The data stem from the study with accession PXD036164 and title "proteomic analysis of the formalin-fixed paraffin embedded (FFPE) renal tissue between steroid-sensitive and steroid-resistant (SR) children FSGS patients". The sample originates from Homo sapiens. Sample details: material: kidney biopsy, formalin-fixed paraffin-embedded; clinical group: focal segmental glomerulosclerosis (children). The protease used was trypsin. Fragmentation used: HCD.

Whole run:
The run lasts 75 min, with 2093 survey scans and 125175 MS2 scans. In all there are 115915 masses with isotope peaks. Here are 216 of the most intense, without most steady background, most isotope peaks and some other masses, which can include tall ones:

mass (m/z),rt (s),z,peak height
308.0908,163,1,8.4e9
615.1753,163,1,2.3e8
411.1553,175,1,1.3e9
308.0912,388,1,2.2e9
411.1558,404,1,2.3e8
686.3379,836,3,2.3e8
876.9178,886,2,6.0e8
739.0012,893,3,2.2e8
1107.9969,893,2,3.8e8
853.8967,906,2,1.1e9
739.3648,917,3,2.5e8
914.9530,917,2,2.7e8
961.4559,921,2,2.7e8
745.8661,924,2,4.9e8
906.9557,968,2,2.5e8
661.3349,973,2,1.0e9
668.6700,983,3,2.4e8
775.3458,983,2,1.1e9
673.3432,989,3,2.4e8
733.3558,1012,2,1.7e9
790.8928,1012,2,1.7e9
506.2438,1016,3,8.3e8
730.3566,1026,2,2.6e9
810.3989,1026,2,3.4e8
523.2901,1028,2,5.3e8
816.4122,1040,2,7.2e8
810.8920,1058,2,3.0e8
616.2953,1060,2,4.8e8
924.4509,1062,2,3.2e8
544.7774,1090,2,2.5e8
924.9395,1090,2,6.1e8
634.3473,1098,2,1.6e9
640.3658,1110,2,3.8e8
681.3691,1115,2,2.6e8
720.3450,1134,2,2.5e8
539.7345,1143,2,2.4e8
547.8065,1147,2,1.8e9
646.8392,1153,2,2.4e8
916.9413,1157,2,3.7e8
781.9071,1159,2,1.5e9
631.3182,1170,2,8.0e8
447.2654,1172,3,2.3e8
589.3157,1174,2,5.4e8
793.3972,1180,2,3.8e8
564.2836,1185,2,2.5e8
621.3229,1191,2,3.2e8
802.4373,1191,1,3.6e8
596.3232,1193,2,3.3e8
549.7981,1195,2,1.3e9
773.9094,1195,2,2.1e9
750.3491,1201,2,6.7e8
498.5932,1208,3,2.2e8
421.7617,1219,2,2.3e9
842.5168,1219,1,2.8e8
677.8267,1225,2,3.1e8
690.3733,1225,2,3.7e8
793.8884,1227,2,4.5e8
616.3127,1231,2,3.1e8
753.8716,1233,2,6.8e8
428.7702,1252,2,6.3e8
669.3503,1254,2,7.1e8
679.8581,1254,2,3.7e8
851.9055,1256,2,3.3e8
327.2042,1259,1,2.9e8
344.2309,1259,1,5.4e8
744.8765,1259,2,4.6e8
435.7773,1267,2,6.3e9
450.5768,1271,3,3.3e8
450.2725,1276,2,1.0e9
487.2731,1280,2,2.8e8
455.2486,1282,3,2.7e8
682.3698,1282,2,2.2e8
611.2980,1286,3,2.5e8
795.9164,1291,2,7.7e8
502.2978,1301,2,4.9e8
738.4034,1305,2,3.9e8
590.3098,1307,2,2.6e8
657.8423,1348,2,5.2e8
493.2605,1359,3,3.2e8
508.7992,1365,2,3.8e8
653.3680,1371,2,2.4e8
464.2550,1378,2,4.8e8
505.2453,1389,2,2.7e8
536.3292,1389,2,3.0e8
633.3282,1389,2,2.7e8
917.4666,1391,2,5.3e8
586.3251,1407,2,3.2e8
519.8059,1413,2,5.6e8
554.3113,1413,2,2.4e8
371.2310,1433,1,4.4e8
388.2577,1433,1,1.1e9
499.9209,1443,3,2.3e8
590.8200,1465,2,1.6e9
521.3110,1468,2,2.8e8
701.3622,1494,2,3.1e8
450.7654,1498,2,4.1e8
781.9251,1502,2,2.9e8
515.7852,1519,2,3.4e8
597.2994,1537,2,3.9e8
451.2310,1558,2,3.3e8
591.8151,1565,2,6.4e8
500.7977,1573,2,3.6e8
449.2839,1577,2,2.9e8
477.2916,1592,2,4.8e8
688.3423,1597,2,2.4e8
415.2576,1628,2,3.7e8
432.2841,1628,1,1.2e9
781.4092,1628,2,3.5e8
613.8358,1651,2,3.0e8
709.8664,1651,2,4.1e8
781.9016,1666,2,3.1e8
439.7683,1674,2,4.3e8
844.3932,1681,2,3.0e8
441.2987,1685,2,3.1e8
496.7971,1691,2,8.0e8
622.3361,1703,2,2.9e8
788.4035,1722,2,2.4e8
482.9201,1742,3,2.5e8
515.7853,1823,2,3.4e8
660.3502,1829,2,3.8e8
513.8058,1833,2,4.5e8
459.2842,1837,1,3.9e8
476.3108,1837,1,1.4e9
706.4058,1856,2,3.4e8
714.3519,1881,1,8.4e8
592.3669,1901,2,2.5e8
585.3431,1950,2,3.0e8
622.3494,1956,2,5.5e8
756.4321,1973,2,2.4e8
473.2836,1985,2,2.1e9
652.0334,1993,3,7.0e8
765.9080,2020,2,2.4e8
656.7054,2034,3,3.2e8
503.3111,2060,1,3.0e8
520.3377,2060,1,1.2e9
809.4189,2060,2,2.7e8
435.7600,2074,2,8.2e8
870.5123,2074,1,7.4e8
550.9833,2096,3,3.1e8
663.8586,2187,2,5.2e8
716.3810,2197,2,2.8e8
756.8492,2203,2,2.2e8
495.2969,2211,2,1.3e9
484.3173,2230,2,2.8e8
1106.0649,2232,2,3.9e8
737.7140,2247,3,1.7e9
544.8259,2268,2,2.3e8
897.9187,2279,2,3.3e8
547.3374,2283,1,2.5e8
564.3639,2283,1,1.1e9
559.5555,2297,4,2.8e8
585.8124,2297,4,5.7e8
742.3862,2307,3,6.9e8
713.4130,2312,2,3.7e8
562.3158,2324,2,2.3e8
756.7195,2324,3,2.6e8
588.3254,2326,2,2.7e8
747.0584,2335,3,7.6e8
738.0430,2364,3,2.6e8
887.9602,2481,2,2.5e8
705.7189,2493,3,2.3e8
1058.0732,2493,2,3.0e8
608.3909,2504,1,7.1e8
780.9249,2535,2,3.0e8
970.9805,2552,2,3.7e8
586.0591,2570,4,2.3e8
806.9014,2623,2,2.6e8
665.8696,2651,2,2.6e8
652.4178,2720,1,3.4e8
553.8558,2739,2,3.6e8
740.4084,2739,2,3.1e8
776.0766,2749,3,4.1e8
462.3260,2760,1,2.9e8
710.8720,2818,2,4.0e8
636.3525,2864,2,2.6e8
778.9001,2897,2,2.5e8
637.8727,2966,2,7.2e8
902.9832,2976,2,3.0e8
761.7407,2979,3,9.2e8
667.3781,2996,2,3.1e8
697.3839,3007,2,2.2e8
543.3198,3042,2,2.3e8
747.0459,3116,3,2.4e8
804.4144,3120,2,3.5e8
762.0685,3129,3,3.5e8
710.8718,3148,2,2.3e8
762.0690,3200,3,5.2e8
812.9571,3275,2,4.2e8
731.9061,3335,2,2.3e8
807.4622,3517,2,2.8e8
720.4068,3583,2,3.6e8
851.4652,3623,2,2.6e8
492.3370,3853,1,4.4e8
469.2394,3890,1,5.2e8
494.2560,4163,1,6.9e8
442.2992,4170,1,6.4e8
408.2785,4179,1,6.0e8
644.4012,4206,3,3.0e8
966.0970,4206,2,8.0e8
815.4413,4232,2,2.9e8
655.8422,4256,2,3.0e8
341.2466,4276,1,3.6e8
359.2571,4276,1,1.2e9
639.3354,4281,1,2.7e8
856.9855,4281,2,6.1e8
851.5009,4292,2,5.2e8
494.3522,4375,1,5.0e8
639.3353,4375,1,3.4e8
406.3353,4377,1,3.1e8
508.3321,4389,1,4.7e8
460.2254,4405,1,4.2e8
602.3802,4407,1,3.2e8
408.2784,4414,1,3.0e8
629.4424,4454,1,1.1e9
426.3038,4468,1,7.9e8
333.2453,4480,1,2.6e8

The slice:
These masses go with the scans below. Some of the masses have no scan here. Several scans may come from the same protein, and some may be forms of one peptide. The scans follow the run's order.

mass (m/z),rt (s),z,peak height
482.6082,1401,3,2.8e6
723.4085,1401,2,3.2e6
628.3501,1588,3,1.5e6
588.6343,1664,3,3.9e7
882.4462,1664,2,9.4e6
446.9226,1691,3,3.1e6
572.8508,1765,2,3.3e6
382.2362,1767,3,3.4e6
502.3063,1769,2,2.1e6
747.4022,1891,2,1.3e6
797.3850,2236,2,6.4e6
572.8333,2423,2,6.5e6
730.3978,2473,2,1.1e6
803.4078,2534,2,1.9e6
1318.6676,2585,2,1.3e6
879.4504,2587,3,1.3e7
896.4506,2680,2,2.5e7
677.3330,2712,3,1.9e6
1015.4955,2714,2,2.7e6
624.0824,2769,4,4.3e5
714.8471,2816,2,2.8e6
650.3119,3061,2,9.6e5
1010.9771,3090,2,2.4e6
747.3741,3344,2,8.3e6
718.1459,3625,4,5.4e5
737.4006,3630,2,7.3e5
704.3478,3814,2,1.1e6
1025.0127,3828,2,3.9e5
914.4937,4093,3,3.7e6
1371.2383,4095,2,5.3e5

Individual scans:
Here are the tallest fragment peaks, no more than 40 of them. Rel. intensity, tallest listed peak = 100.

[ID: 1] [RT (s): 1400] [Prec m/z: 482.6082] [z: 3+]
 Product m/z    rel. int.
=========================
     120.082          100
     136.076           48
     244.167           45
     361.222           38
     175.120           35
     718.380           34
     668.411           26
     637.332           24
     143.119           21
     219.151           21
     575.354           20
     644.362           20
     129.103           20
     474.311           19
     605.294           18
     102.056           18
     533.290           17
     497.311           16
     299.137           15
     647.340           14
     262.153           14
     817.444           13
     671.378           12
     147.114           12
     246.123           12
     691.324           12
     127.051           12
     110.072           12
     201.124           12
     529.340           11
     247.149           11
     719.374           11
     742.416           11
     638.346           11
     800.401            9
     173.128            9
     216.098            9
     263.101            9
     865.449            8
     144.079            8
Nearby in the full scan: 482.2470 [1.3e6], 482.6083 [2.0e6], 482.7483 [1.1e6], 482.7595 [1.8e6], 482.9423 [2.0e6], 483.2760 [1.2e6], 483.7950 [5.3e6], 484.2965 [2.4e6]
Best match: TNLK(+14.02)AEAETLVSR
Estimated confidence: medium, 65%
Alternative assignments: TNLKAE(+14.02)AETLVSR (very low, 25%)
The site of the modification is ambiguous.
Source protein: Choline dehydrogenase, mitochondrial (CHDH, Q8NE62)
Assignments, taking the likeliest candidate: immonium E (102.056), y1+ (175.120), b2+ (216.098), y2+ (262.153), y3+ (361.222), y4+ (474.311), y5+ (575.354), b6+ (671.378), b7+ (742.416)

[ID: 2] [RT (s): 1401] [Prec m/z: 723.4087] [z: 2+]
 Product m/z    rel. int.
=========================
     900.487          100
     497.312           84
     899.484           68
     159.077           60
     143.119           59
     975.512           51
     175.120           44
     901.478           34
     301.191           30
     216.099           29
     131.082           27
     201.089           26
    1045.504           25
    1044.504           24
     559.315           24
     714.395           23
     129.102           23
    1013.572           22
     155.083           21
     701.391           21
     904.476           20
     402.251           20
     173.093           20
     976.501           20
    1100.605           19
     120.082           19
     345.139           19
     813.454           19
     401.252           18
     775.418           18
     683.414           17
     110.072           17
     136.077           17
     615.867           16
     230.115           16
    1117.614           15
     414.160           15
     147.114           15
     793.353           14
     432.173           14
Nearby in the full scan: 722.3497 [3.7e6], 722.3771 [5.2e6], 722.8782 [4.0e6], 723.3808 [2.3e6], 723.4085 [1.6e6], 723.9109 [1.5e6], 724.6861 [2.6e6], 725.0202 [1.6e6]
Best match: TNLK(+14.02)AEAETLVSR
Estimated confidence: fairly high, 90%
Source protein: Choline dehydrogenase, mitochondrial (CHDH, Q8NE62)
Assignments: y1+ (175.120), b2+ (216.099), a3+ (301.191), y10++ (559.315), y11++ (615.867), precursor-H2O++ (714.395), y7+ (775.418), y8+ (904.476), y9+ (975.512), y10-NH3+ (1100.605), y10+ (1117.614)

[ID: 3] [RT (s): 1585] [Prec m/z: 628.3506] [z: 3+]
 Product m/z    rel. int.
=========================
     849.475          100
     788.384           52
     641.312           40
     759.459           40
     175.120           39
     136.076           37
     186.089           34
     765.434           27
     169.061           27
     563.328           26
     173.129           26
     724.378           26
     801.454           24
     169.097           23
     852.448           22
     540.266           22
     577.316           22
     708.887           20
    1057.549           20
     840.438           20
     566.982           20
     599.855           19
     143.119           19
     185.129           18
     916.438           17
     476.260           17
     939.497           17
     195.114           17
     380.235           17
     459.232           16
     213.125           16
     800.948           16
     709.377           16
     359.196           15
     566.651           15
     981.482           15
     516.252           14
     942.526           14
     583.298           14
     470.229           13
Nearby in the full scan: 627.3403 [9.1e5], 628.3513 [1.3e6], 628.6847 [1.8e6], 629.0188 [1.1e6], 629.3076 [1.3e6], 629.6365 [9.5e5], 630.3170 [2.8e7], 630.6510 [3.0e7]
Best match: GQPALWDK(+14.02)DVPVYKPR
Estimated confidence: very low, 25%
Alternative assignments: GQPALWDKD(+14.02)VPVYKPR (very low, 5%); GQPALWD(+14.02)KDVPVYKPR (very low, 5%)
The site of the modification is ambiguous.
Source protein: Choline dehydrogenase, mitochondrial (CHDH, Q8NE62), if the peptide is right
Assignments, taking the likeliest candidate: immonium Y (136.076), b2-NH3+ (169.061), y1+ (175.120), b2+ (186.089), y6++ (380.235), y4+ (563.328), y14+++ (566.651), y14+++ isotope (566.982), y11++ (708.887), y6+ (759.459), y12++ (765.434), y13++ (800.948), y13++ isotope (801.454), y14++ (849.475)

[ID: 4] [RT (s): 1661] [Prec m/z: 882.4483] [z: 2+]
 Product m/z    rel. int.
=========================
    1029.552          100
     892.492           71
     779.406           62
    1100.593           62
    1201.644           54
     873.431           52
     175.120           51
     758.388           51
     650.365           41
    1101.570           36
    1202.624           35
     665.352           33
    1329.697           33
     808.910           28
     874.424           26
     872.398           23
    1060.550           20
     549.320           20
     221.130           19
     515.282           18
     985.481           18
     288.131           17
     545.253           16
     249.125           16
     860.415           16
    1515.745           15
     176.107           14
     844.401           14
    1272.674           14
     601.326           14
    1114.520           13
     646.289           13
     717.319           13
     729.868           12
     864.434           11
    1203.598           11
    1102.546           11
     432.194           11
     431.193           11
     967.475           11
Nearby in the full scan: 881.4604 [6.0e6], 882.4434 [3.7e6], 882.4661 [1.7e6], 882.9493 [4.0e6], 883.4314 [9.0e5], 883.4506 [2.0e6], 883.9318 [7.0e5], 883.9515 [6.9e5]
Best match: FTGEGATAHLETGGFIR
Estimated confidence: high, 99%
Source protein: Choline dehydrogenase, mitochondrial (CHDH, Q8NE62)
Assignments: y1+ (175.120), a2+ (221.130), b2+ (249.125), b3-H2O+ (288.131), y9++ (515.282), y5+ (549.320), y11++ (601.326), b7-H2O+ (646.289), y6+ (650.365), y13++ (665.352), b8-H2O+ (717.319), y14++ (729.868), y15++ (758.388), y7+ (779.406), y16++ (808.910), a9+ (844.401), b9+ (872.398), precursor-H2O++ (873.431), y8+ (892.492), b10-H2O+ (967.475), b10+ (985.481), y9+ (1029.552), y10+ (1100.593), b11+ (1114.520), y11+ (1201.644), y12+ (1272.674), y13+ (1329.697), y15+ (1515.745)

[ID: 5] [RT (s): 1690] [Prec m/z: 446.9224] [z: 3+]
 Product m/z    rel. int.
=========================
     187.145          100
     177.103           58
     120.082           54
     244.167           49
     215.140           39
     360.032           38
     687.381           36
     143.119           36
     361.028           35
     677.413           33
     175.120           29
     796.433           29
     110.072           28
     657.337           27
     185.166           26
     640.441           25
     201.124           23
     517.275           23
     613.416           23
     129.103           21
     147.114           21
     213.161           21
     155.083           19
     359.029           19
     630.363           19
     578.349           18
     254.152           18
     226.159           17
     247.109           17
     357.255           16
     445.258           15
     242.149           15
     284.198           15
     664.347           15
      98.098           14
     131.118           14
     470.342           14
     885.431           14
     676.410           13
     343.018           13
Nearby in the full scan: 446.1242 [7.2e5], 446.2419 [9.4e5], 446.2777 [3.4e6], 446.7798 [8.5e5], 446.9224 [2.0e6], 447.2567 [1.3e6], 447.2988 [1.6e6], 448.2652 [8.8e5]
Best match: unknown

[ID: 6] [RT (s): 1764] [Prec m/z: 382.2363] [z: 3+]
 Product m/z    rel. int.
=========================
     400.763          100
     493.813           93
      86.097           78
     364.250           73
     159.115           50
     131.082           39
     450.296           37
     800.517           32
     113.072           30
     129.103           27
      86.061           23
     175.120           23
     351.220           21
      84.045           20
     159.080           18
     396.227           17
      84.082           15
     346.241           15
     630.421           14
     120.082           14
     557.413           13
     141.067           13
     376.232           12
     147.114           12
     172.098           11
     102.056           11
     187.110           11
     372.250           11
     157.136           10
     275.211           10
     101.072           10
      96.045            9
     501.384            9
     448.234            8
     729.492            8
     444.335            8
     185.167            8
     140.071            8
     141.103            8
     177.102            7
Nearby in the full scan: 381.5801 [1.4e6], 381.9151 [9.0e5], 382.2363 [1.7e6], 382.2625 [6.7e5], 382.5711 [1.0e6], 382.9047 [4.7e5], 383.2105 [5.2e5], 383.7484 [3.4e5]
Best match: GTSVGWLK(+28.03)LR
Estimated confidence: fairly high, 90%
Source protein: Choline dehydrogenase, mitochondrial (CHDH, Q8NE62)
Assignments: immonium L/I (86.097), a2+ (131.082), b2-H2O+ (141.067), b2+ (159.080), internal-SV-CO (159.115), y1+ (175.120), internal-SV (187.110), y5++ (372.250), precursor-H2O+++ (376.232), y6++ (400.763), y3+ (444.335), y7++ (450.296), y8++ (493.813), y4+ (557.413), y6+ (800.517)

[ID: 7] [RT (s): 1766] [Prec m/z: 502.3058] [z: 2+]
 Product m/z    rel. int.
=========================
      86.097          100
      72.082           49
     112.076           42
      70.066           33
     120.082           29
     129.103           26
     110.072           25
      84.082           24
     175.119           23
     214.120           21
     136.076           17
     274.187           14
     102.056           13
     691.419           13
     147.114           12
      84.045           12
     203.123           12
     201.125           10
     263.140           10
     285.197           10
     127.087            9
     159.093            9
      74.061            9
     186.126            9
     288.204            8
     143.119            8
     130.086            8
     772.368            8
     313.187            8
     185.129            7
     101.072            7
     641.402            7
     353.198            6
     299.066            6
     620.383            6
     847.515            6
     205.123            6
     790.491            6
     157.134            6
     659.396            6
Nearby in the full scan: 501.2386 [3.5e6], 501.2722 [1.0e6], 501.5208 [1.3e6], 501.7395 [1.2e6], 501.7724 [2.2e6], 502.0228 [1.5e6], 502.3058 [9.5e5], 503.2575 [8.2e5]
Best match: K(+27.99)GVAINFVK
Estimated confidence: fairly high, 90%
Source protein: Eukaryotic initiation factor 4A-III (EIF4A3, P38919)
Assignments: immonium V (72.082), immonium K-NH3 (84.082), immonium L/I (86.097), immonium F (120.082), a1+ (129.103), y1-NH3+ (130.086), y1+ (147.114), internal-AI-CO (157.134), internal-AI (185.129), a2+ (186.126), b2+ (214.120), a3+ (285.197), b3+ (313.187), y5+ (620.383), y6+ (691.419), y7+ (790.491), y8+ (847.515)

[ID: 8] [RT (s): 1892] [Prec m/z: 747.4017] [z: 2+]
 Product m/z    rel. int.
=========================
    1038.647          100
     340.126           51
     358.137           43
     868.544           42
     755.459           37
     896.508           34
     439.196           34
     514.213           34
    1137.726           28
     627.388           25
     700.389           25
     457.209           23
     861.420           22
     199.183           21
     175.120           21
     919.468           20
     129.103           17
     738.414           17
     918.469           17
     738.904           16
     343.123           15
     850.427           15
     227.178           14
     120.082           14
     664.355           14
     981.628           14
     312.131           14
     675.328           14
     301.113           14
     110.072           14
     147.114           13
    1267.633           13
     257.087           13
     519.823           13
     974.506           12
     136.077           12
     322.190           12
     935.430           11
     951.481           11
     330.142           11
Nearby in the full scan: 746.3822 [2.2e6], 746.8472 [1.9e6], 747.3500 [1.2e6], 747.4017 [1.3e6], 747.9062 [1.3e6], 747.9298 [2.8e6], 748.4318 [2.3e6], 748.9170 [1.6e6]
Best match: ILTTNTWSSE(+14.02)LSK
Estimated confidence: very low, 35%
Source protein: UDP-glucose 6-dehydrogenase (UGDH, O60701), if the peptide is right
Assignments: y1-H2O+ (129.103), y1+ (147.114), a2+ (199.183), b2+ (227.178), y6+ (664.355), y7+ (850.427), y8+ (951.481), y11+ (1267.633)

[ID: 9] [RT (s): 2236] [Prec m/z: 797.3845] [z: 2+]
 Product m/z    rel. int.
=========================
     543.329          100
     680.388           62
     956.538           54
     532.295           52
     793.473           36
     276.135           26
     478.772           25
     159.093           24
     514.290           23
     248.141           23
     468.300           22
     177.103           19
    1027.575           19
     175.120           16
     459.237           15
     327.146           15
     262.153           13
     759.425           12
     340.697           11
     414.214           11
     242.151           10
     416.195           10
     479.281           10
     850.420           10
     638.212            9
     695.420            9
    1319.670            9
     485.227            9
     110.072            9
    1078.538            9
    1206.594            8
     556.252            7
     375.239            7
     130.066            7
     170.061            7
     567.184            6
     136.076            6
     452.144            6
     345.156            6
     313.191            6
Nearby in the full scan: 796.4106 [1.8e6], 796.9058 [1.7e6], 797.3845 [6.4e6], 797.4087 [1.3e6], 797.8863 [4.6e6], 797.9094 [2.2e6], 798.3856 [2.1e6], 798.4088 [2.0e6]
Best match: WSAAC(+47.98)AYLHPALSR
Estimated confidence: fairly high, 90%
Source protein: Choline dehydrogenase, mitochondrial (CHDH, Q8NE62)
Assignments: immonium H (110.072), immonium Y (136.076), immonium W (159.093), y1+ (175.120), y2+ (262.153), b3-H2O+ (327.146), b3+ (345.156), y3+ (375.239), internal-YLH (414.214), b4+ (416.195), y8++ (478.772), y9++ (514.290), y5+ (543.329), y6+ (680.388), y7+ (793.473), y8+ (956.538), y9+ (1027.575)

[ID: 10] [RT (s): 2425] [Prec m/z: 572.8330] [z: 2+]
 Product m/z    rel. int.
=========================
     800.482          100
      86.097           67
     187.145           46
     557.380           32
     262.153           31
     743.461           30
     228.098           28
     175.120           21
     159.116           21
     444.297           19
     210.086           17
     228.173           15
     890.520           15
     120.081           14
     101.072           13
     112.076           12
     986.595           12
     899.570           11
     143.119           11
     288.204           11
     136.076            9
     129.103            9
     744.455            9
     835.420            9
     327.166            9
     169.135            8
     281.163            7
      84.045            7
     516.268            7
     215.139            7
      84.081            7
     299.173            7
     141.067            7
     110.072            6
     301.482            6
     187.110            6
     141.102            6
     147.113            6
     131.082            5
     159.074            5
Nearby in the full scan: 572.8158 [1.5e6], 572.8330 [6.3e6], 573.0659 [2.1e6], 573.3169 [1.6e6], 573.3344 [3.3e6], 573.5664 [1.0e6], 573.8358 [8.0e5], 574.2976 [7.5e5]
Best match: GTSVGWLK(+27.99)LR
Estimated confidence: fairly high, 90%
Source protein: Choline dehydrogenase, mitochondrial (CHDH, Q8NE62)
Assignments: immonium L/I (86.097), a2+ (131.082), b2-H2O+ (141.067), b2+ (159.074), y1+ (175.120), internal-SV (187.110), b3-H2O+ (228.098), y2+ (288.204), b4-H2O+ (327.166), y3+ (444.297), y4+ (557.380), y5+ (743.461), y6+ (800.482), y8+ (986.595)

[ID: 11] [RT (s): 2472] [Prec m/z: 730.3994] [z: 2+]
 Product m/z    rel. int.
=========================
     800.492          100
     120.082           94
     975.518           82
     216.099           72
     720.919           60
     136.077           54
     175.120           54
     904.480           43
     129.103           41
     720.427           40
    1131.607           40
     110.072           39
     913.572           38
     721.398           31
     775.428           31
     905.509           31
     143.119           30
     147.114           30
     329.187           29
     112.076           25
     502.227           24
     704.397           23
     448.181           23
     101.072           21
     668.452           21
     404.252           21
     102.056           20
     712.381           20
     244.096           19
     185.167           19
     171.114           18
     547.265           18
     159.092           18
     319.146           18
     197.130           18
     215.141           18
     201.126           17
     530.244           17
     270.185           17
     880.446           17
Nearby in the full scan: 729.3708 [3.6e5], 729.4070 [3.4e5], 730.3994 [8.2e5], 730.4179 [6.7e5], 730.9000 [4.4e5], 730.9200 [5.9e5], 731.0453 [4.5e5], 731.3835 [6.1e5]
Relative to scan 2, this peptide measures about 13.98 Da heavier. The peaks in common include scan 2's b2+, y1+, y7+, y8+ and y9+. Shifted by that mass: that scan's y10+ to 1131.607.
Best match: TNLK(+27.99)AEAETLVSR
Estimated confidence: fairly high, 90%
Source protein: Choline dehydrogenase, mitochondrial (CHDH, Q8NE62)
Assignments: immonium E (102.056), y1+ (175.120), b2+ (216.099), b3+ (329.187), y6+ (704.397), precursor-H2O++ (721.398), y7+ (775.428), y8+ (904.480), y9+ (975.518), y10+ (1131.607)

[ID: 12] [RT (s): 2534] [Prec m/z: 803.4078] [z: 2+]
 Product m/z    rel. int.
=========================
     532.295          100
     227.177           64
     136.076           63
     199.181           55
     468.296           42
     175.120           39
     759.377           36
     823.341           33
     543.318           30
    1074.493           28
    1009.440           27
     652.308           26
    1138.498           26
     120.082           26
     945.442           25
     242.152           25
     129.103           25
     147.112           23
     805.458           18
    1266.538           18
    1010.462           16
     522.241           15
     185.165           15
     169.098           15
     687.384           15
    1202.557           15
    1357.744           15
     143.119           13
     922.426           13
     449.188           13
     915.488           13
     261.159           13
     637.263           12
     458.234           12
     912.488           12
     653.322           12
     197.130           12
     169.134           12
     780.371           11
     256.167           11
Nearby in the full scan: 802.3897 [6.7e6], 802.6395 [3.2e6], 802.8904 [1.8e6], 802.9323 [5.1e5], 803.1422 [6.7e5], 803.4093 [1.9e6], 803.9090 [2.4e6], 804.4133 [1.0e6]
Best match: LLIQESVWDEAM(+15.99)R
Estimated confidence: high, 99%
Source protein: Aldehyde dehydrogenase family 16 member A1 (ALDH16A1, Q8IZ83)
Assignments: y1+ (175.120), a2+ (199.181), b2+ (227.177), y4-CH4SO+ (458.234), y4+ (522.241), y5+ (637.263), y6+ (823.341), y7+ (922.426), y8-CH4SO+ (945.442), y8+ (1009.440), y9-CH4SO+ (1074.493), y9+ (1138.498), y10+ (1266.538)

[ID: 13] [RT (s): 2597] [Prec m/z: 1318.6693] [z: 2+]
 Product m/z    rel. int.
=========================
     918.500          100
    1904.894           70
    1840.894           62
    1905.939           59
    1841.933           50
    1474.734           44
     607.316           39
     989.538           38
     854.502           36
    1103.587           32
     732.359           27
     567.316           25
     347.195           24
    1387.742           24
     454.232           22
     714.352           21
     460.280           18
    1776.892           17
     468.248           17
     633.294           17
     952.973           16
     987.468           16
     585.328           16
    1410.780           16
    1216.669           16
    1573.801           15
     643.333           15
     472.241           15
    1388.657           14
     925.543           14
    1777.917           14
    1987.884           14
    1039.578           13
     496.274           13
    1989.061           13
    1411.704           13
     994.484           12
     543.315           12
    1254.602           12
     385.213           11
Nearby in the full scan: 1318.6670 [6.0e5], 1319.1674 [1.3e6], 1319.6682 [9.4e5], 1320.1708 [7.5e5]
Best match: VVDASIMPSM(+31.99)VSGNLNAPTIM(+15.99)IAEK
Estimated confidence: medium, 65%
Alternative assignments: VVDASIM(+31.99)PSMVSGNLNAPTIM(+15.99)IAEK (very low, 25%)
The site of the modification is ambiguous.
Source protein: Choline dehydrogenase, mitochondrial (CHDH, Q8NE62)
Assignments, taking the likeliest candidate: y3+ (347.195), b4+ (385.213), b5-H2O+ (454.232), y4+ (460.280), b5+ (472.241), y5-CH4SO+ (543.315), b6-H2O+ (567.316), b6+ (585.328), y5+ (607.316), y8-CH4SO+ (854.502), y8+ (918.500), y9-CH4SO+ (925.543), y9+ (989.538), y10-CH4SO+ (1039.578), y10+ (1103.587), y11+ (1216.669), y13+ (1387.742)

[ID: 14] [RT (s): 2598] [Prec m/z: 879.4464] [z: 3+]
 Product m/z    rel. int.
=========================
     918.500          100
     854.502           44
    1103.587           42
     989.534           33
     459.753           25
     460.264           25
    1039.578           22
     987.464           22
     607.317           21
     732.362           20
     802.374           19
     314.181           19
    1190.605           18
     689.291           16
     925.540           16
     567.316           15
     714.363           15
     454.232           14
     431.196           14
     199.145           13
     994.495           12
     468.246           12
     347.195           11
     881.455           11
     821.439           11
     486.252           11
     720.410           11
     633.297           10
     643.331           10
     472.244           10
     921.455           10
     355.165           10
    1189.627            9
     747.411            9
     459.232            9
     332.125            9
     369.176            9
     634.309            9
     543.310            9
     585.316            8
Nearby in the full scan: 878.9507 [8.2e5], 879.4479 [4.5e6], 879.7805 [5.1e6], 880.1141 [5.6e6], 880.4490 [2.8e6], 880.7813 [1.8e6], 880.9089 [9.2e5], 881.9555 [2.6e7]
Best match: VVDASIMPSM(+31.99)VSGNLNAPTIM(+15.99)IAEK
Estimated confidence: very low, 25%
Alternative assignments: VVDASIM(+31.99)PSMVSGNLNAPTIM(+15.99)IAEK (very low, 10%)
The site of the modification is ambiguous.
Source protein: Choline dehydrogenase, mitochondrial (CHDH, Q8NE62), if the peptide is right
Assignments, taking the likeliest candidate: b2+ (199.145), y3+ (347.195), b5-H2O+ (454.232), internal-PTIM(+15.99) (459.232), y8++ (459.753), b5+ (472.244), b6-H2O+ (567.316), b6+ (585.316), y5+ (607.317), y6+ (720.410), y7+ (821.439), y8-CH4SO+ (854.502), y8+ (918.500), y9-CH4SO+ (925.540), y9+ (989.534), y10-CH4SO+ (1039.578), y10+ (1103.587)

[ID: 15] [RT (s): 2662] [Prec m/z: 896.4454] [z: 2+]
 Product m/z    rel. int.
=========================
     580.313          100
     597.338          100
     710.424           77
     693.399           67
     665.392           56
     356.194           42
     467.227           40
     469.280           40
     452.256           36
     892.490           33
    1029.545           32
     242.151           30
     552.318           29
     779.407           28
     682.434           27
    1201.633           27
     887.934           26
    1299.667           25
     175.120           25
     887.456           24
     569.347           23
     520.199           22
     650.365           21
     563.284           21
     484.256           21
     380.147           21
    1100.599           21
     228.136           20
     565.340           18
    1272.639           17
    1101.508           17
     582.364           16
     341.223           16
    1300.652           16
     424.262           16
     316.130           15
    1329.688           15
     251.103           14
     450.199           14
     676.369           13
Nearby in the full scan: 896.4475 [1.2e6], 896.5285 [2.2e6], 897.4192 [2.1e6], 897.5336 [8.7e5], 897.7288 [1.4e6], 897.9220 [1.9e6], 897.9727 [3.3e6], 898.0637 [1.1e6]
Relative to scan 4, this peptide measures about 27.99 Da heavier. Shared peaks include scan 4's y1+, y6+, y7+, y8+, y9+, y10+, y11+ and y13+.
Best match: (+27.99)-FTGEGATAHLETGGFIR
Estimated confidence: fairly high, 85%
Source protein: Choline dehydrogenase, mitochondrial (CHDH, Q8NE62)
Assignments: y1+ (175.120), b3-H2O+ (316.130), b5+ (520.199), y6+ (650.365), y7+ (779.407), precursor-NH3++ (887.934), y8+ (892.490), y9+ (1029.545), y10+ (1100.599), y11+ (1201.633), y13+ (1329.688)

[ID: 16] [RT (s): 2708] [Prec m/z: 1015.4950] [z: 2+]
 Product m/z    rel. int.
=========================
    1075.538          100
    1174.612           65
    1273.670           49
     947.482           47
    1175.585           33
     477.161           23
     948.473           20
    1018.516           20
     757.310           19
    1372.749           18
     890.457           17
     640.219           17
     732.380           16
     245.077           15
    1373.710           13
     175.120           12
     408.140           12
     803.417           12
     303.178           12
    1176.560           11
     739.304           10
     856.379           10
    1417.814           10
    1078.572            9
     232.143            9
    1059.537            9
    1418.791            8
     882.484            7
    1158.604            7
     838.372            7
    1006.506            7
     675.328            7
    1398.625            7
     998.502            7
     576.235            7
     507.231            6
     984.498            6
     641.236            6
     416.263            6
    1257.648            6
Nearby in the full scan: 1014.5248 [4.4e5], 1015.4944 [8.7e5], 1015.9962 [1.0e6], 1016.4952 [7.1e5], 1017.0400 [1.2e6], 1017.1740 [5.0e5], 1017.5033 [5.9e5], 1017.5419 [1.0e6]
Best match: DEYSYVVVGAGSAGC(+57.02)VLAGR
Estimated confidence: high, 99%
Source protein: Choline dehydrogenase, mitochondrial (CHDH, Q8NE62)
Assignments: y1+ (175.120), y2+ (232.143), b2+ (245.077), y3+ (303.178), b3+ (408.140), y4+ (416.263), b4-H2O+ (477.161), b5-H2O+ (640.219), y7+ (732.380), b6-H2O+ (739.304), b6+ (757.310), y8+ (803.417), b7-H2O+ (838.372), b7+ (856.379), y9+ (890.457), y10+ (947.482), precursor-H2O++ (1006.506), y11+ (1018.516), y12+ (1075.538), y13+ (1174.612), y14+ (1273.670), y15+ (1372.749)

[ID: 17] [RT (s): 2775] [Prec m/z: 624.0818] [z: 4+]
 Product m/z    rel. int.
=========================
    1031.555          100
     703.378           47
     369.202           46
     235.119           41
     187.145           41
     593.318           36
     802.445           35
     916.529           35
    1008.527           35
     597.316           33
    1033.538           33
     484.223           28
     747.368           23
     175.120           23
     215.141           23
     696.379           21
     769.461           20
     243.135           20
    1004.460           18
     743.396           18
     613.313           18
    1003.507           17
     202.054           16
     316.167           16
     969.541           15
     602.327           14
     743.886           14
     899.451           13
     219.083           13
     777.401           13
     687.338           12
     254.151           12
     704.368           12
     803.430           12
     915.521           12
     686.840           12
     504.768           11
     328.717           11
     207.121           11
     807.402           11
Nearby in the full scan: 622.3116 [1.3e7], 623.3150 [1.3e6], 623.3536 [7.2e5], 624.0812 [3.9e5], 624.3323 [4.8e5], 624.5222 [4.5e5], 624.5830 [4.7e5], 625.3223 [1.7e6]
Best match: PGVPHPDIQFHFLPSQVIDHGR
Estimated confidence: high, 99%
Source protein: Choline dehydrogenase, mitochondrial (CHDH, Q8NE62)
Assignments: y1+ (175.120), b3+ (254.151), y3+ (369.202), y4+ (484.223), y9++ (504.768), y5+ (597.316), b11++ (613.313), b12++ (686.840), b12++ isotope (687.338), y6+ (696.379), y12++ (703.378), b13++ (743.396), y7-NH3+ (807.402), b16++ (899.451), y17++ (1003.507), y9+ (1008.527)

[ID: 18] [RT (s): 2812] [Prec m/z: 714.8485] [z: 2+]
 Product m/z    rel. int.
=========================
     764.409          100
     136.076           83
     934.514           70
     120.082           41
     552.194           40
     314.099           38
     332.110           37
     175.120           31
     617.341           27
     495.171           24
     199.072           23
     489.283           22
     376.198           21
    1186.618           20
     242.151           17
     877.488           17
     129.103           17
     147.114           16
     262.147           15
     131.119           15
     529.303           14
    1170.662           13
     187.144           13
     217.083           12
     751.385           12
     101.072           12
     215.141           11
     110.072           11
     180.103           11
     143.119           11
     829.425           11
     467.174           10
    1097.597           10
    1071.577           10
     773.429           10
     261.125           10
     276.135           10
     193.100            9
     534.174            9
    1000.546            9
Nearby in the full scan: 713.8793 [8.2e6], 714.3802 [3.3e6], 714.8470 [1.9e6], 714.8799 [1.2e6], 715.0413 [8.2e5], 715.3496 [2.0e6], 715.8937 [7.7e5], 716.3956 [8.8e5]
Best match: (+27.99)-STDYGIFQINSR
Estimated confidence: fairly high, 90%
Source protein: Lysozyme C (LYZ, P61626)
Assignments: immonium Q (101.072), immonium F (120.082), immonium Y (136.076), y1+ (175.120), b2-H2O+ (199.072), b2+ (217.083), internal-QI (242.151), y2+ (262.147), internal-FQ (276.135), b3-H2O+ (314.099), b3+ (332.110), y3+ (376.198), y4+ (489.283), b4+ (495.171), b5-H2O+ (534.174), b5+ (552.194), y5+ (617.341), y6+ (764.409), y7+ (877.488), y8+ (934.514)

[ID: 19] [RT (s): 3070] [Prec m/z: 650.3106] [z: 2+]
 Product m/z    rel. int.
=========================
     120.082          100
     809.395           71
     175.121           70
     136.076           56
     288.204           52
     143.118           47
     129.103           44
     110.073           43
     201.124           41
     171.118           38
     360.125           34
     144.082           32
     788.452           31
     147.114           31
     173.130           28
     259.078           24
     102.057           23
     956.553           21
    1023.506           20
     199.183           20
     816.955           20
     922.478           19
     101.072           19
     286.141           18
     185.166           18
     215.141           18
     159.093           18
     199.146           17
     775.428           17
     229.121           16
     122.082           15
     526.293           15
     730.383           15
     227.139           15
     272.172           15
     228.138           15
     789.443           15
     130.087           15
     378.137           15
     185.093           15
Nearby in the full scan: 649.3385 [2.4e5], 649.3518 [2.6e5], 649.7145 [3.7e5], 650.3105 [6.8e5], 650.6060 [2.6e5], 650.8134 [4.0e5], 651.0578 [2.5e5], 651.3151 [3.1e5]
Best match: (+42.01)-SM(+15.99)TLGYWDIR
Estimated confidence: high, 99%
Source protein: Glutathione S-transferase Mu 4 (GSTM4, Q03013)
Assignments: a1+ (102.057), immonium Y (136.076), immonium W (159.093), y1+ (175.121), b2-H2O+ (259.078), y2+ (288.204), b3-H2O+ (360.125), b3+ (378.137), y6+ (809.395), y7+ (922.478), y8+ (1023.506)

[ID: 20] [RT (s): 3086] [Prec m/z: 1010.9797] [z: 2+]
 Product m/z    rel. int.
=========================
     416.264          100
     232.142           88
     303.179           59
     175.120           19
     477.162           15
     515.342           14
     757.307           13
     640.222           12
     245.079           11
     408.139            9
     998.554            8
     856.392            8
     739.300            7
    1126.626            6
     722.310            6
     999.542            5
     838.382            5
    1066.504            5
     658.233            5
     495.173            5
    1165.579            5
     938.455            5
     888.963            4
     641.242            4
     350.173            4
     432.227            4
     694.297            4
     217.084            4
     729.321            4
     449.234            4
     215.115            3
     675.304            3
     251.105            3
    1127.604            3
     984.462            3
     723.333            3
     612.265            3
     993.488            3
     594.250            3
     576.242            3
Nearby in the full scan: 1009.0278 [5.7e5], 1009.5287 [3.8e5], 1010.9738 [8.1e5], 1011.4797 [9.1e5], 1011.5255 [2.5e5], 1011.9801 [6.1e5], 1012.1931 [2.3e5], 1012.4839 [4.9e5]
Relative to scan 16, the neutral mass is about 9.03 Da lighter. Recurring here: scan 16's b2+, b3+, b6+, y1+, y2+, y3+ and y4+. Shifted by that mass: scan 16's y10+ to 938.455, y12+ to 1066.504, y13+ to 1165.579.
Best match: DEYSYVVVGAGSAGC(+47.98)VLAGR
Estimated confidence: medium, 80%
Source protein: Choline dehydrogenase, mitochondrial (CHDH, Q8NE62), if the peptide is right
Assignments: y1+ (175.120), y2-NH3+ (215.115), a2+ (217.084), y2+ (232.142), b2+ (245.079), internal-YS (251.105), y3+ (303.179), internal-SYV (350.173), b3+ (408.139), y4+ (416.264), b4-H2O+ (477.162), b4+ (495.173), y5+ (515.342), b5-H2O+ (640.222), b5+ (658.233), b6-H2O+ (739.300), b6+ (757.307), y10+ (938.455), y12+ (1066.504), y13+ (1165.579)

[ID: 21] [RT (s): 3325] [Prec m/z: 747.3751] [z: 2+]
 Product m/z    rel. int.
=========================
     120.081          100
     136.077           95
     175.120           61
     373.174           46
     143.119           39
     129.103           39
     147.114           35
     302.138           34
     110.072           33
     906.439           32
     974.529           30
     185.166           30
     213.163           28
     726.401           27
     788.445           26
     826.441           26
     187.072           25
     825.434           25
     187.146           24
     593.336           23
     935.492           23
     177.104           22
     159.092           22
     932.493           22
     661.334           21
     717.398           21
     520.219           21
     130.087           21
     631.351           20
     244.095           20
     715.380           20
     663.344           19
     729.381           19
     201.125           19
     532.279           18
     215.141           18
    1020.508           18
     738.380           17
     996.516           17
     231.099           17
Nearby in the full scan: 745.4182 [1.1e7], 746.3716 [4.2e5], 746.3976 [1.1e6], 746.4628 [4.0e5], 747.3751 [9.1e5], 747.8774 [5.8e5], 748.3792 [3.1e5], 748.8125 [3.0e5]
Best match: (+27.99)-TTAAM(+15.99)WALQTVEK
Estimated confidence: fairly high, 90%
Source protein: Transmembrane protein 205 (TMEM205, Q6UW68)
Assignments: y1-H2O+ (129.103), y1-NH3+ (130.087), y1+ (147.114), immonium W (159.092), b2+ (231.099), b3+ (302.138), b4+ (373.174), b5+ (520.219), precursor-H2O++ (738.380), y7+ (788.445), y8+ (974.529)

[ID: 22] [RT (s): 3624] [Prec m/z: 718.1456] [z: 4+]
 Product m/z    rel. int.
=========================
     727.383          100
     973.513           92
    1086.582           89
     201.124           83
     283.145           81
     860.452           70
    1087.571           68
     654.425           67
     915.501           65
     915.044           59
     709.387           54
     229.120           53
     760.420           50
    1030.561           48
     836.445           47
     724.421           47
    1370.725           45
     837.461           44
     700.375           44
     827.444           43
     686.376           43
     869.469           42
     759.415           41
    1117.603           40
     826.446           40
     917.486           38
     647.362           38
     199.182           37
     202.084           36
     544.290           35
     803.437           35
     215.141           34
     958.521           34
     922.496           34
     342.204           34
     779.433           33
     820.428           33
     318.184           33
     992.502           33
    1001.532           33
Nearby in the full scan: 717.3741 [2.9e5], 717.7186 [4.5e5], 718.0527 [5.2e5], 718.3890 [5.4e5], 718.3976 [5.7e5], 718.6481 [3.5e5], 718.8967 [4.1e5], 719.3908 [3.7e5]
Best match: EVILSGGAINSPQLLM(+15.99)LSGIGNADDLKK
Estimated confidence: fairly high, 90%
Source protein: Choline dehydrogenase, mitochondrial (CHDH, Q8NE62)
Assignments: a2+ (201.124), internal-SGG (202.084), b2+ (229.120), b3+ (342.204), b8-H2O+ (709.387), y7+ (803.437), y8+ (860.452), y18++ (958.521), y10+ (1030.561), y11+ (1117.603)

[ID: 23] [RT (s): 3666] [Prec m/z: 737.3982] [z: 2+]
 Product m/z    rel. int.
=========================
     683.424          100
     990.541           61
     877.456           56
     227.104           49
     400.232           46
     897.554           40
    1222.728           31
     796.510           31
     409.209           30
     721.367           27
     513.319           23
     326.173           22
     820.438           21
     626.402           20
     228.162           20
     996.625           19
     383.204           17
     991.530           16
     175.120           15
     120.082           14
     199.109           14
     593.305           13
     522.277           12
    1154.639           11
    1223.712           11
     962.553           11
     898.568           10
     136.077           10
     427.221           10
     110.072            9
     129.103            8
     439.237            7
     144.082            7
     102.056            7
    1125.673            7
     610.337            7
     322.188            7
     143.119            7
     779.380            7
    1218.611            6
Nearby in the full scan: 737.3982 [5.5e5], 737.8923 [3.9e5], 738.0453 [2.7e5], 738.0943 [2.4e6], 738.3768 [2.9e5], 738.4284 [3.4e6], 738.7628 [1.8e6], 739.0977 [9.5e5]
Best match: KAQGHELGASRYR selected as M+1
Estimated confidence: low, 60%
Source protein: Choline dehydrogenase, mitochondrial (CHDH, Q8NE62), if the peptide is right
Assignments: immonium E (102.056), immonium H (110.072), immonium Y (136.077), y1+ (175.120), b5+ (522.277)

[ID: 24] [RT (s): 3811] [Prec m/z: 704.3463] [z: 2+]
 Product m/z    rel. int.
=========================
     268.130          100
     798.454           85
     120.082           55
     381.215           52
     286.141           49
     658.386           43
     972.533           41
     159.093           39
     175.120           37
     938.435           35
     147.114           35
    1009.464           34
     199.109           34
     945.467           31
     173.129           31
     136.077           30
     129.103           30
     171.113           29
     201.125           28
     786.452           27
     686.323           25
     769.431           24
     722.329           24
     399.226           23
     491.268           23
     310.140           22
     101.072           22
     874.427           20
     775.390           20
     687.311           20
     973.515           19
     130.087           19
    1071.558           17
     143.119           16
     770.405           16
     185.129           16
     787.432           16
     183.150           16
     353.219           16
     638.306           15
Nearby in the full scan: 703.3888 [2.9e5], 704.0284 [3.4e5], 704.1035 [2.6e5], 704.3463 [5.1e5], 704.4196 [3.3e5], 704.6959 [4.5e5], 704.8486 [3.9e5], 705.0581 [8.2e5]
Best match: (+27.99)-GISLANWM(+15.99)C(+57.02)LAK
Estimated confidence: fairly high, 90%
Source protein: Lysozyme C (LYZ, P61626)
Assignments: y1-H2O+ (129.103), y1-NH3+ (130.087), y1+ (147.114), immonium W (159.093), a2+ (171.113), internal-LA (185.129), b2+ (199.109), y2-NH3+ (201.125), b3-H2O+ (268.130), b3+ (286.141), b4-H2O+ (381.215), b4+ (399.226), y4+ (491.268), y5+ (638.306), y7-CH4SO+ (874.427), y7+ (938.435), y8-CH4SO+ (945.467), y8+ (1009.464)

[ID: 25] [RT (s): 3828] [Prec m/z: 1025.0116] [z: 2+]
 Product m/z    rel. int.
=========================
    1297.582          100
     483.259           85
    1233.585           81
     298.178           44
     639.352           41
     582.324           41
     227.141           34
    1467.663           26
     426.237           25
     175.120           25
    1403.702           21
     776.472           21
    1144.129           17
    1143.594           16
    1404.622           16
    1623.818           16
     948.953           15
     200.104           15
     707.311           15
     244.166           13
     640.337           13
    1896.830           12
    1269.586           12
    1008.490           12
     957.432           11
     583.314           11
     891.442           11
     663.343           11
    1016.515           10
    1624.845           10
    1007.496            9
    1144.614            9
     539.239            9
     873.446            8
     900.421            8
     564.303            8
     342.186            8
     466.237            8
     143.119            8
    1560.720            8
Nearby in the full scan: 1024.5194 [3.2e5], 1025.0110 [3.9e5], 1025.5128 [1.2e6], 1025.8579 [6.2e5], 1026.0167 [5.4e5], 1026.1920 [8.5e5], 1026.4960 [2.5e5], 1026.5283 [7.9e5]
Best match: (+27.99)-VVAQGVGIPEDSIFTM(+15.99)ADR
Estimated confidence: very low, 35%
Alternative assignments: (+27.99)-VVAQGVGIP(+15.99)EDSIFTMADR (very low, 5%)
The site of the modification is ambiguous.
Source protein: Protein AMBP (AMBP, P02760), if the peptide is right
Assignments, taking the likeliest candidate: y1+ (175.120), internal-AQ (200.104), b2+ (227.141), b3+ (298.178), b4+ (426.237), b5-NH3+ (466.237), b5+ (483.259), b6+ (582.324), b7+ (639.352), y11-CH4SO+ (1233.585), y11+ (1297.582)

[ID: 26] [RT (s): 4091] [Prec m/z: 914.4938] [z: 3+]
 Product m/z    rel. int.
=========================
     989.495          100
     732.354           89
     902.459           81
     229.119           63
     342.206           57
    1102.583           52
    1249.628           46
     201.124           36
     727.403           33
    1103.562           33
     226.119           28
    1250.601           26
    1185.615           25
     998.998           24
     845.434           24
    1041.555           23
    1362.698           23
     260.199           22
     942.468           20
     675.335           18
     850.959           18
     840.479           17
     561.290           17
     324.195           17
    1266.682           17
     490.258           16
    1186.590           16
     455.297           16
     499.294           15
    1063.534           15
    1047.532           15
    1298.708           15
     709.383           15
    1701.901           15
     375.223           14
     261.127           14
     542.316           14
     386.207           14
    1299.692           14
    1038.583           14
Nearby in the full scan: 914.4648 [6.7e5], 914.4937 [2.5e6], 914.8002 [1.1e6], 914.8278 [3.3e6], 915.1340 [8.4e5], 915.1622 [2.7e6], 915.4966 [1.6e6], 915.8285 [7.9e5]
Against scan 22, this peptide measures about 128.09 Da lighter. Shared peaks include that scan's b2+ and b3+. Shifted by that mass: scan 22's y7+ to 675.335 (y6+ here), y8+ to 732.354 (y7+ here), y10+ to 902.459 (y9+ here), y11+ to 989.495 (y10+ here).
Best match: EVILSGGAINSPQLLM(+15.99)LSGIGNADDLK
Estimated confidence: high, 99%
Source protein: Choline dehydrogenase, mitochondrial (CHDH, Q8NE62)
Assignments: a2+ (201.124), internal-PQ (226.119), b2+ (229.119), y2+ (260.199), internal-LM(+15.99) (261.127), b3-H2O+ (324.195), b3+ (342.206), y3+ (375.223), internal-AINS (386.207), y4+ (490.258), b5+ (542.316), y5+ (561.290), y6+ (675.335), b8-H2O+ (709.383), b8+ (727.403), y7+ (732.354), b9+ (840.479), y8+ (845.434), y16++ (850.959), y9+ (902.459), y18-H2O++ (942.468), y10+ (989.495), b11+ (1041.555), y21-NH3++ (1063.534), y11+ (1102.583), y12-CH4SO+ (1185.615), y12+ (1249.628), b13+ (1266.682), y13-CH4SO+ (1298.708), y13+ (1362.698)

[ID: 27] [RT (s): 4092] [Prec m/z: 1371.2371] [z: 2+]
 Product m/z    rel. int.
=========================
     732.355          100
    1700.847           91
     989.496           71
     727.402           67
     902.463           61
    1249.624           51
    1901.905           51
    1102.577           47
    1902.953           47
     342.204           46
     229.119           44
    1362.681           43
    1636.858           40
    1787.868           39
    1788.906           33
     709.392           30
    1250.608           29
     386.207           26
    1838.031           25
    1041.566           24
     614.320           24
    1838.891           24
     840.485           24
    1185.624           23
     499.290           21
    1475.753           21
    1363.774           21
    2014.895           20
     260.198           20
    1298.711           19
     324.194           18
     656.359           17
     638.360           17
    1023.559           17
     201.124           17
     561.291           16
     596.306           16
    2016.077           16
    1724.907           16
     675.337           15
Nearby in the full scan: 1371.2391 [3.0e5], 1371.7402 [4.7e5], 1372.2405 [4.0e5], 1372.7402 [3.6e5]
Same neutral mass as scan 26, in a different charge state and at about the same time. Recurring here: that scan's y2+, y5+, y6+, y7+, y9+, y10+, y11+ and y12+.
Best match: EVILSGGAINSPQLLM(+15.99)LSGIGNADDLK
Estimated confidence: high, 99%
Source protein: Choline dehydrogenase, mitochondrial (CHDH, Q8NE62)
Assignments: a2+ (201.124), b2+ (229.119), y2+ (260.198), b3-H2O+ (324.194), b3+ (342.204), internal-AINS (386.207), y5+ (561.291), b7-H2O+ (638.360), b7+ (656.359), y6+ (675.337), b8-H2O+ (709.392), b8+ (727.402), y7+ (732.355), b9+ (840.485), y9+ (902.463), y10+ (989.496), b11-H2O+ (1023.559), b11+ (1041.566), y11+ (1102.577), y12-CH4SO+ (1185.624), y12+ (1249.624)

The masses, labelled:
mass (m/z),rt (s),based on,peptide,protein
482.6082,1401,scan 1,TNLK(+14.02)AEAETLVSR (site uncertain),CHDH
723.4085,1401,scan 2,TNLK(+14.02)AEAETLVSR,CHDH
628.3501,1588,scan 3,GQPALWDK(+14.02)DVPVYKPR (only a guess),"CHDH, if the peptide is right"
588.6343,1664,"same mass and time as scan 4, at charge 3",FTGEGATAHLETGGFIR,CHDH
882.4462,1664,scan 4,FTGEGATAHLETGGFIR,CHDH
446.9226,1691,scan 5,no label,-
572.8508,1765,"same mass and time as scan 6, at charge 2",GTSVGWLK(+28.03)LR,CHDH
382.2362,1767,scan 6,GTSVGWLK(+28.03)LR,CHDH
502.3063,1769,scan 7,K(+27.99)GVAINFVK,EIF4A3
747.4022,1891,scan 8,ILTTNTWSSE(+14.02)LSK (only a guess),"UGDH, if the peptide is right"
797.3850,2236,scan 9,WSAAC(+47.98)AYLHPALSR,CHDH
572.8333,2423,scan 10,GTSVGWLK(+27.99)LR,CHDH
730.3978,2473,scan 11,TNLK(+27.99)AEAETLVSR,CHDH
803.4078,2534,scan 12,LLIQESVWDEAM(+15.99)R,ALDH16A1
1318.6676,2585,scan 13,VVDASIMPSM(+31.99)VSGNLNAPTIM(+15.99)IAEK (site uncertain),CHDH
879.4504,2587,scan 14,VVDASIMPSM(+31.99)VSGNLNAPTIM(+15.99)IAEK (only a guess),"CHDH, if the peptide is right"
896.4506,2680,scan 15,(+27.99)-FTGEGATAHLETGGFIR,CHDH
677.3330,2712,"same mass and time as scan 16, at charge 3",DEYSYVVVGAGSAGC(+57.02)VLAGR,CHDH
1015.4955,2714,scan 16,DEYSYVVVGAGSAGC(+57.02)VLAGR,CHDH
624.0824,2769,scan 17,PGVPHPDIQFHFLPSQVIDHGR,CHDH
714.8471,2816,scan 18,(+27.99)-STDYGIFQINSR,LYZ
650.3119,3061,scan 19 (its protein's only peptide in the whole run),(+42.01)-SM(+15.99)TLGYWDIR,GSTM4 (rests on one peptide)
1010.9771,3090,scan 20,DEYSYVVVGAGSAGC(+47.98)VLAGR (uncertain),"CHDH, if the peptide is right"
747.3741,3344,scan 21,(+27.99)-TTAAM(+15.99)WALQTVEK,TMEM205
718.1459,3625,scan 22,EVILSGGAINSPQLLM(+15.99)LSGIGNADDLKK,CHDH
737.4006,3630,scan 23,KAQGHELGASRYR selected as M+1 (uncertain),"CHDH, if the peptide is right"
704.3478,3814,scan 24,(+27.99)-GISLANWM(+15.99)C(+57.02)LAK,LYZ
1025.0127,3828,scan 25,(+27.99)-VVAQGVGIPEDSIFTM(+15.99)ADR (only a guess),"AMBP, if the peptide is right"
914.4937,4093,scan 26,EVILSGGAINSPQLLM(+15.99)LSGIGNADDLK,CHDH
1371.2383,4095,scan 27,EVILSGGAINSPQLLM(+15.99)LSGIGNADDLK,CHDH

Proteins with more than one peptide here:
- Scans 1, 2, 4, 6, 9, 10, 11, 13, 15, 16, 17, 22, 26 and 27: 9 peptides of Choline dehydrogenase, mitochondrial (CHDH, Q8NE62). These scans cover residues 39-58, 238-264, 291-318, 372-388, 391-412, 429-438 and 542-566 of its 594 residues. Scans 3, 14, 20 and 23 may belong here too.
- Scans 18 and 24: 2 peptides of Lysozyme C (LYZ, P61626). These scans cover residues 40-51 and 69-80 of its 148 residues.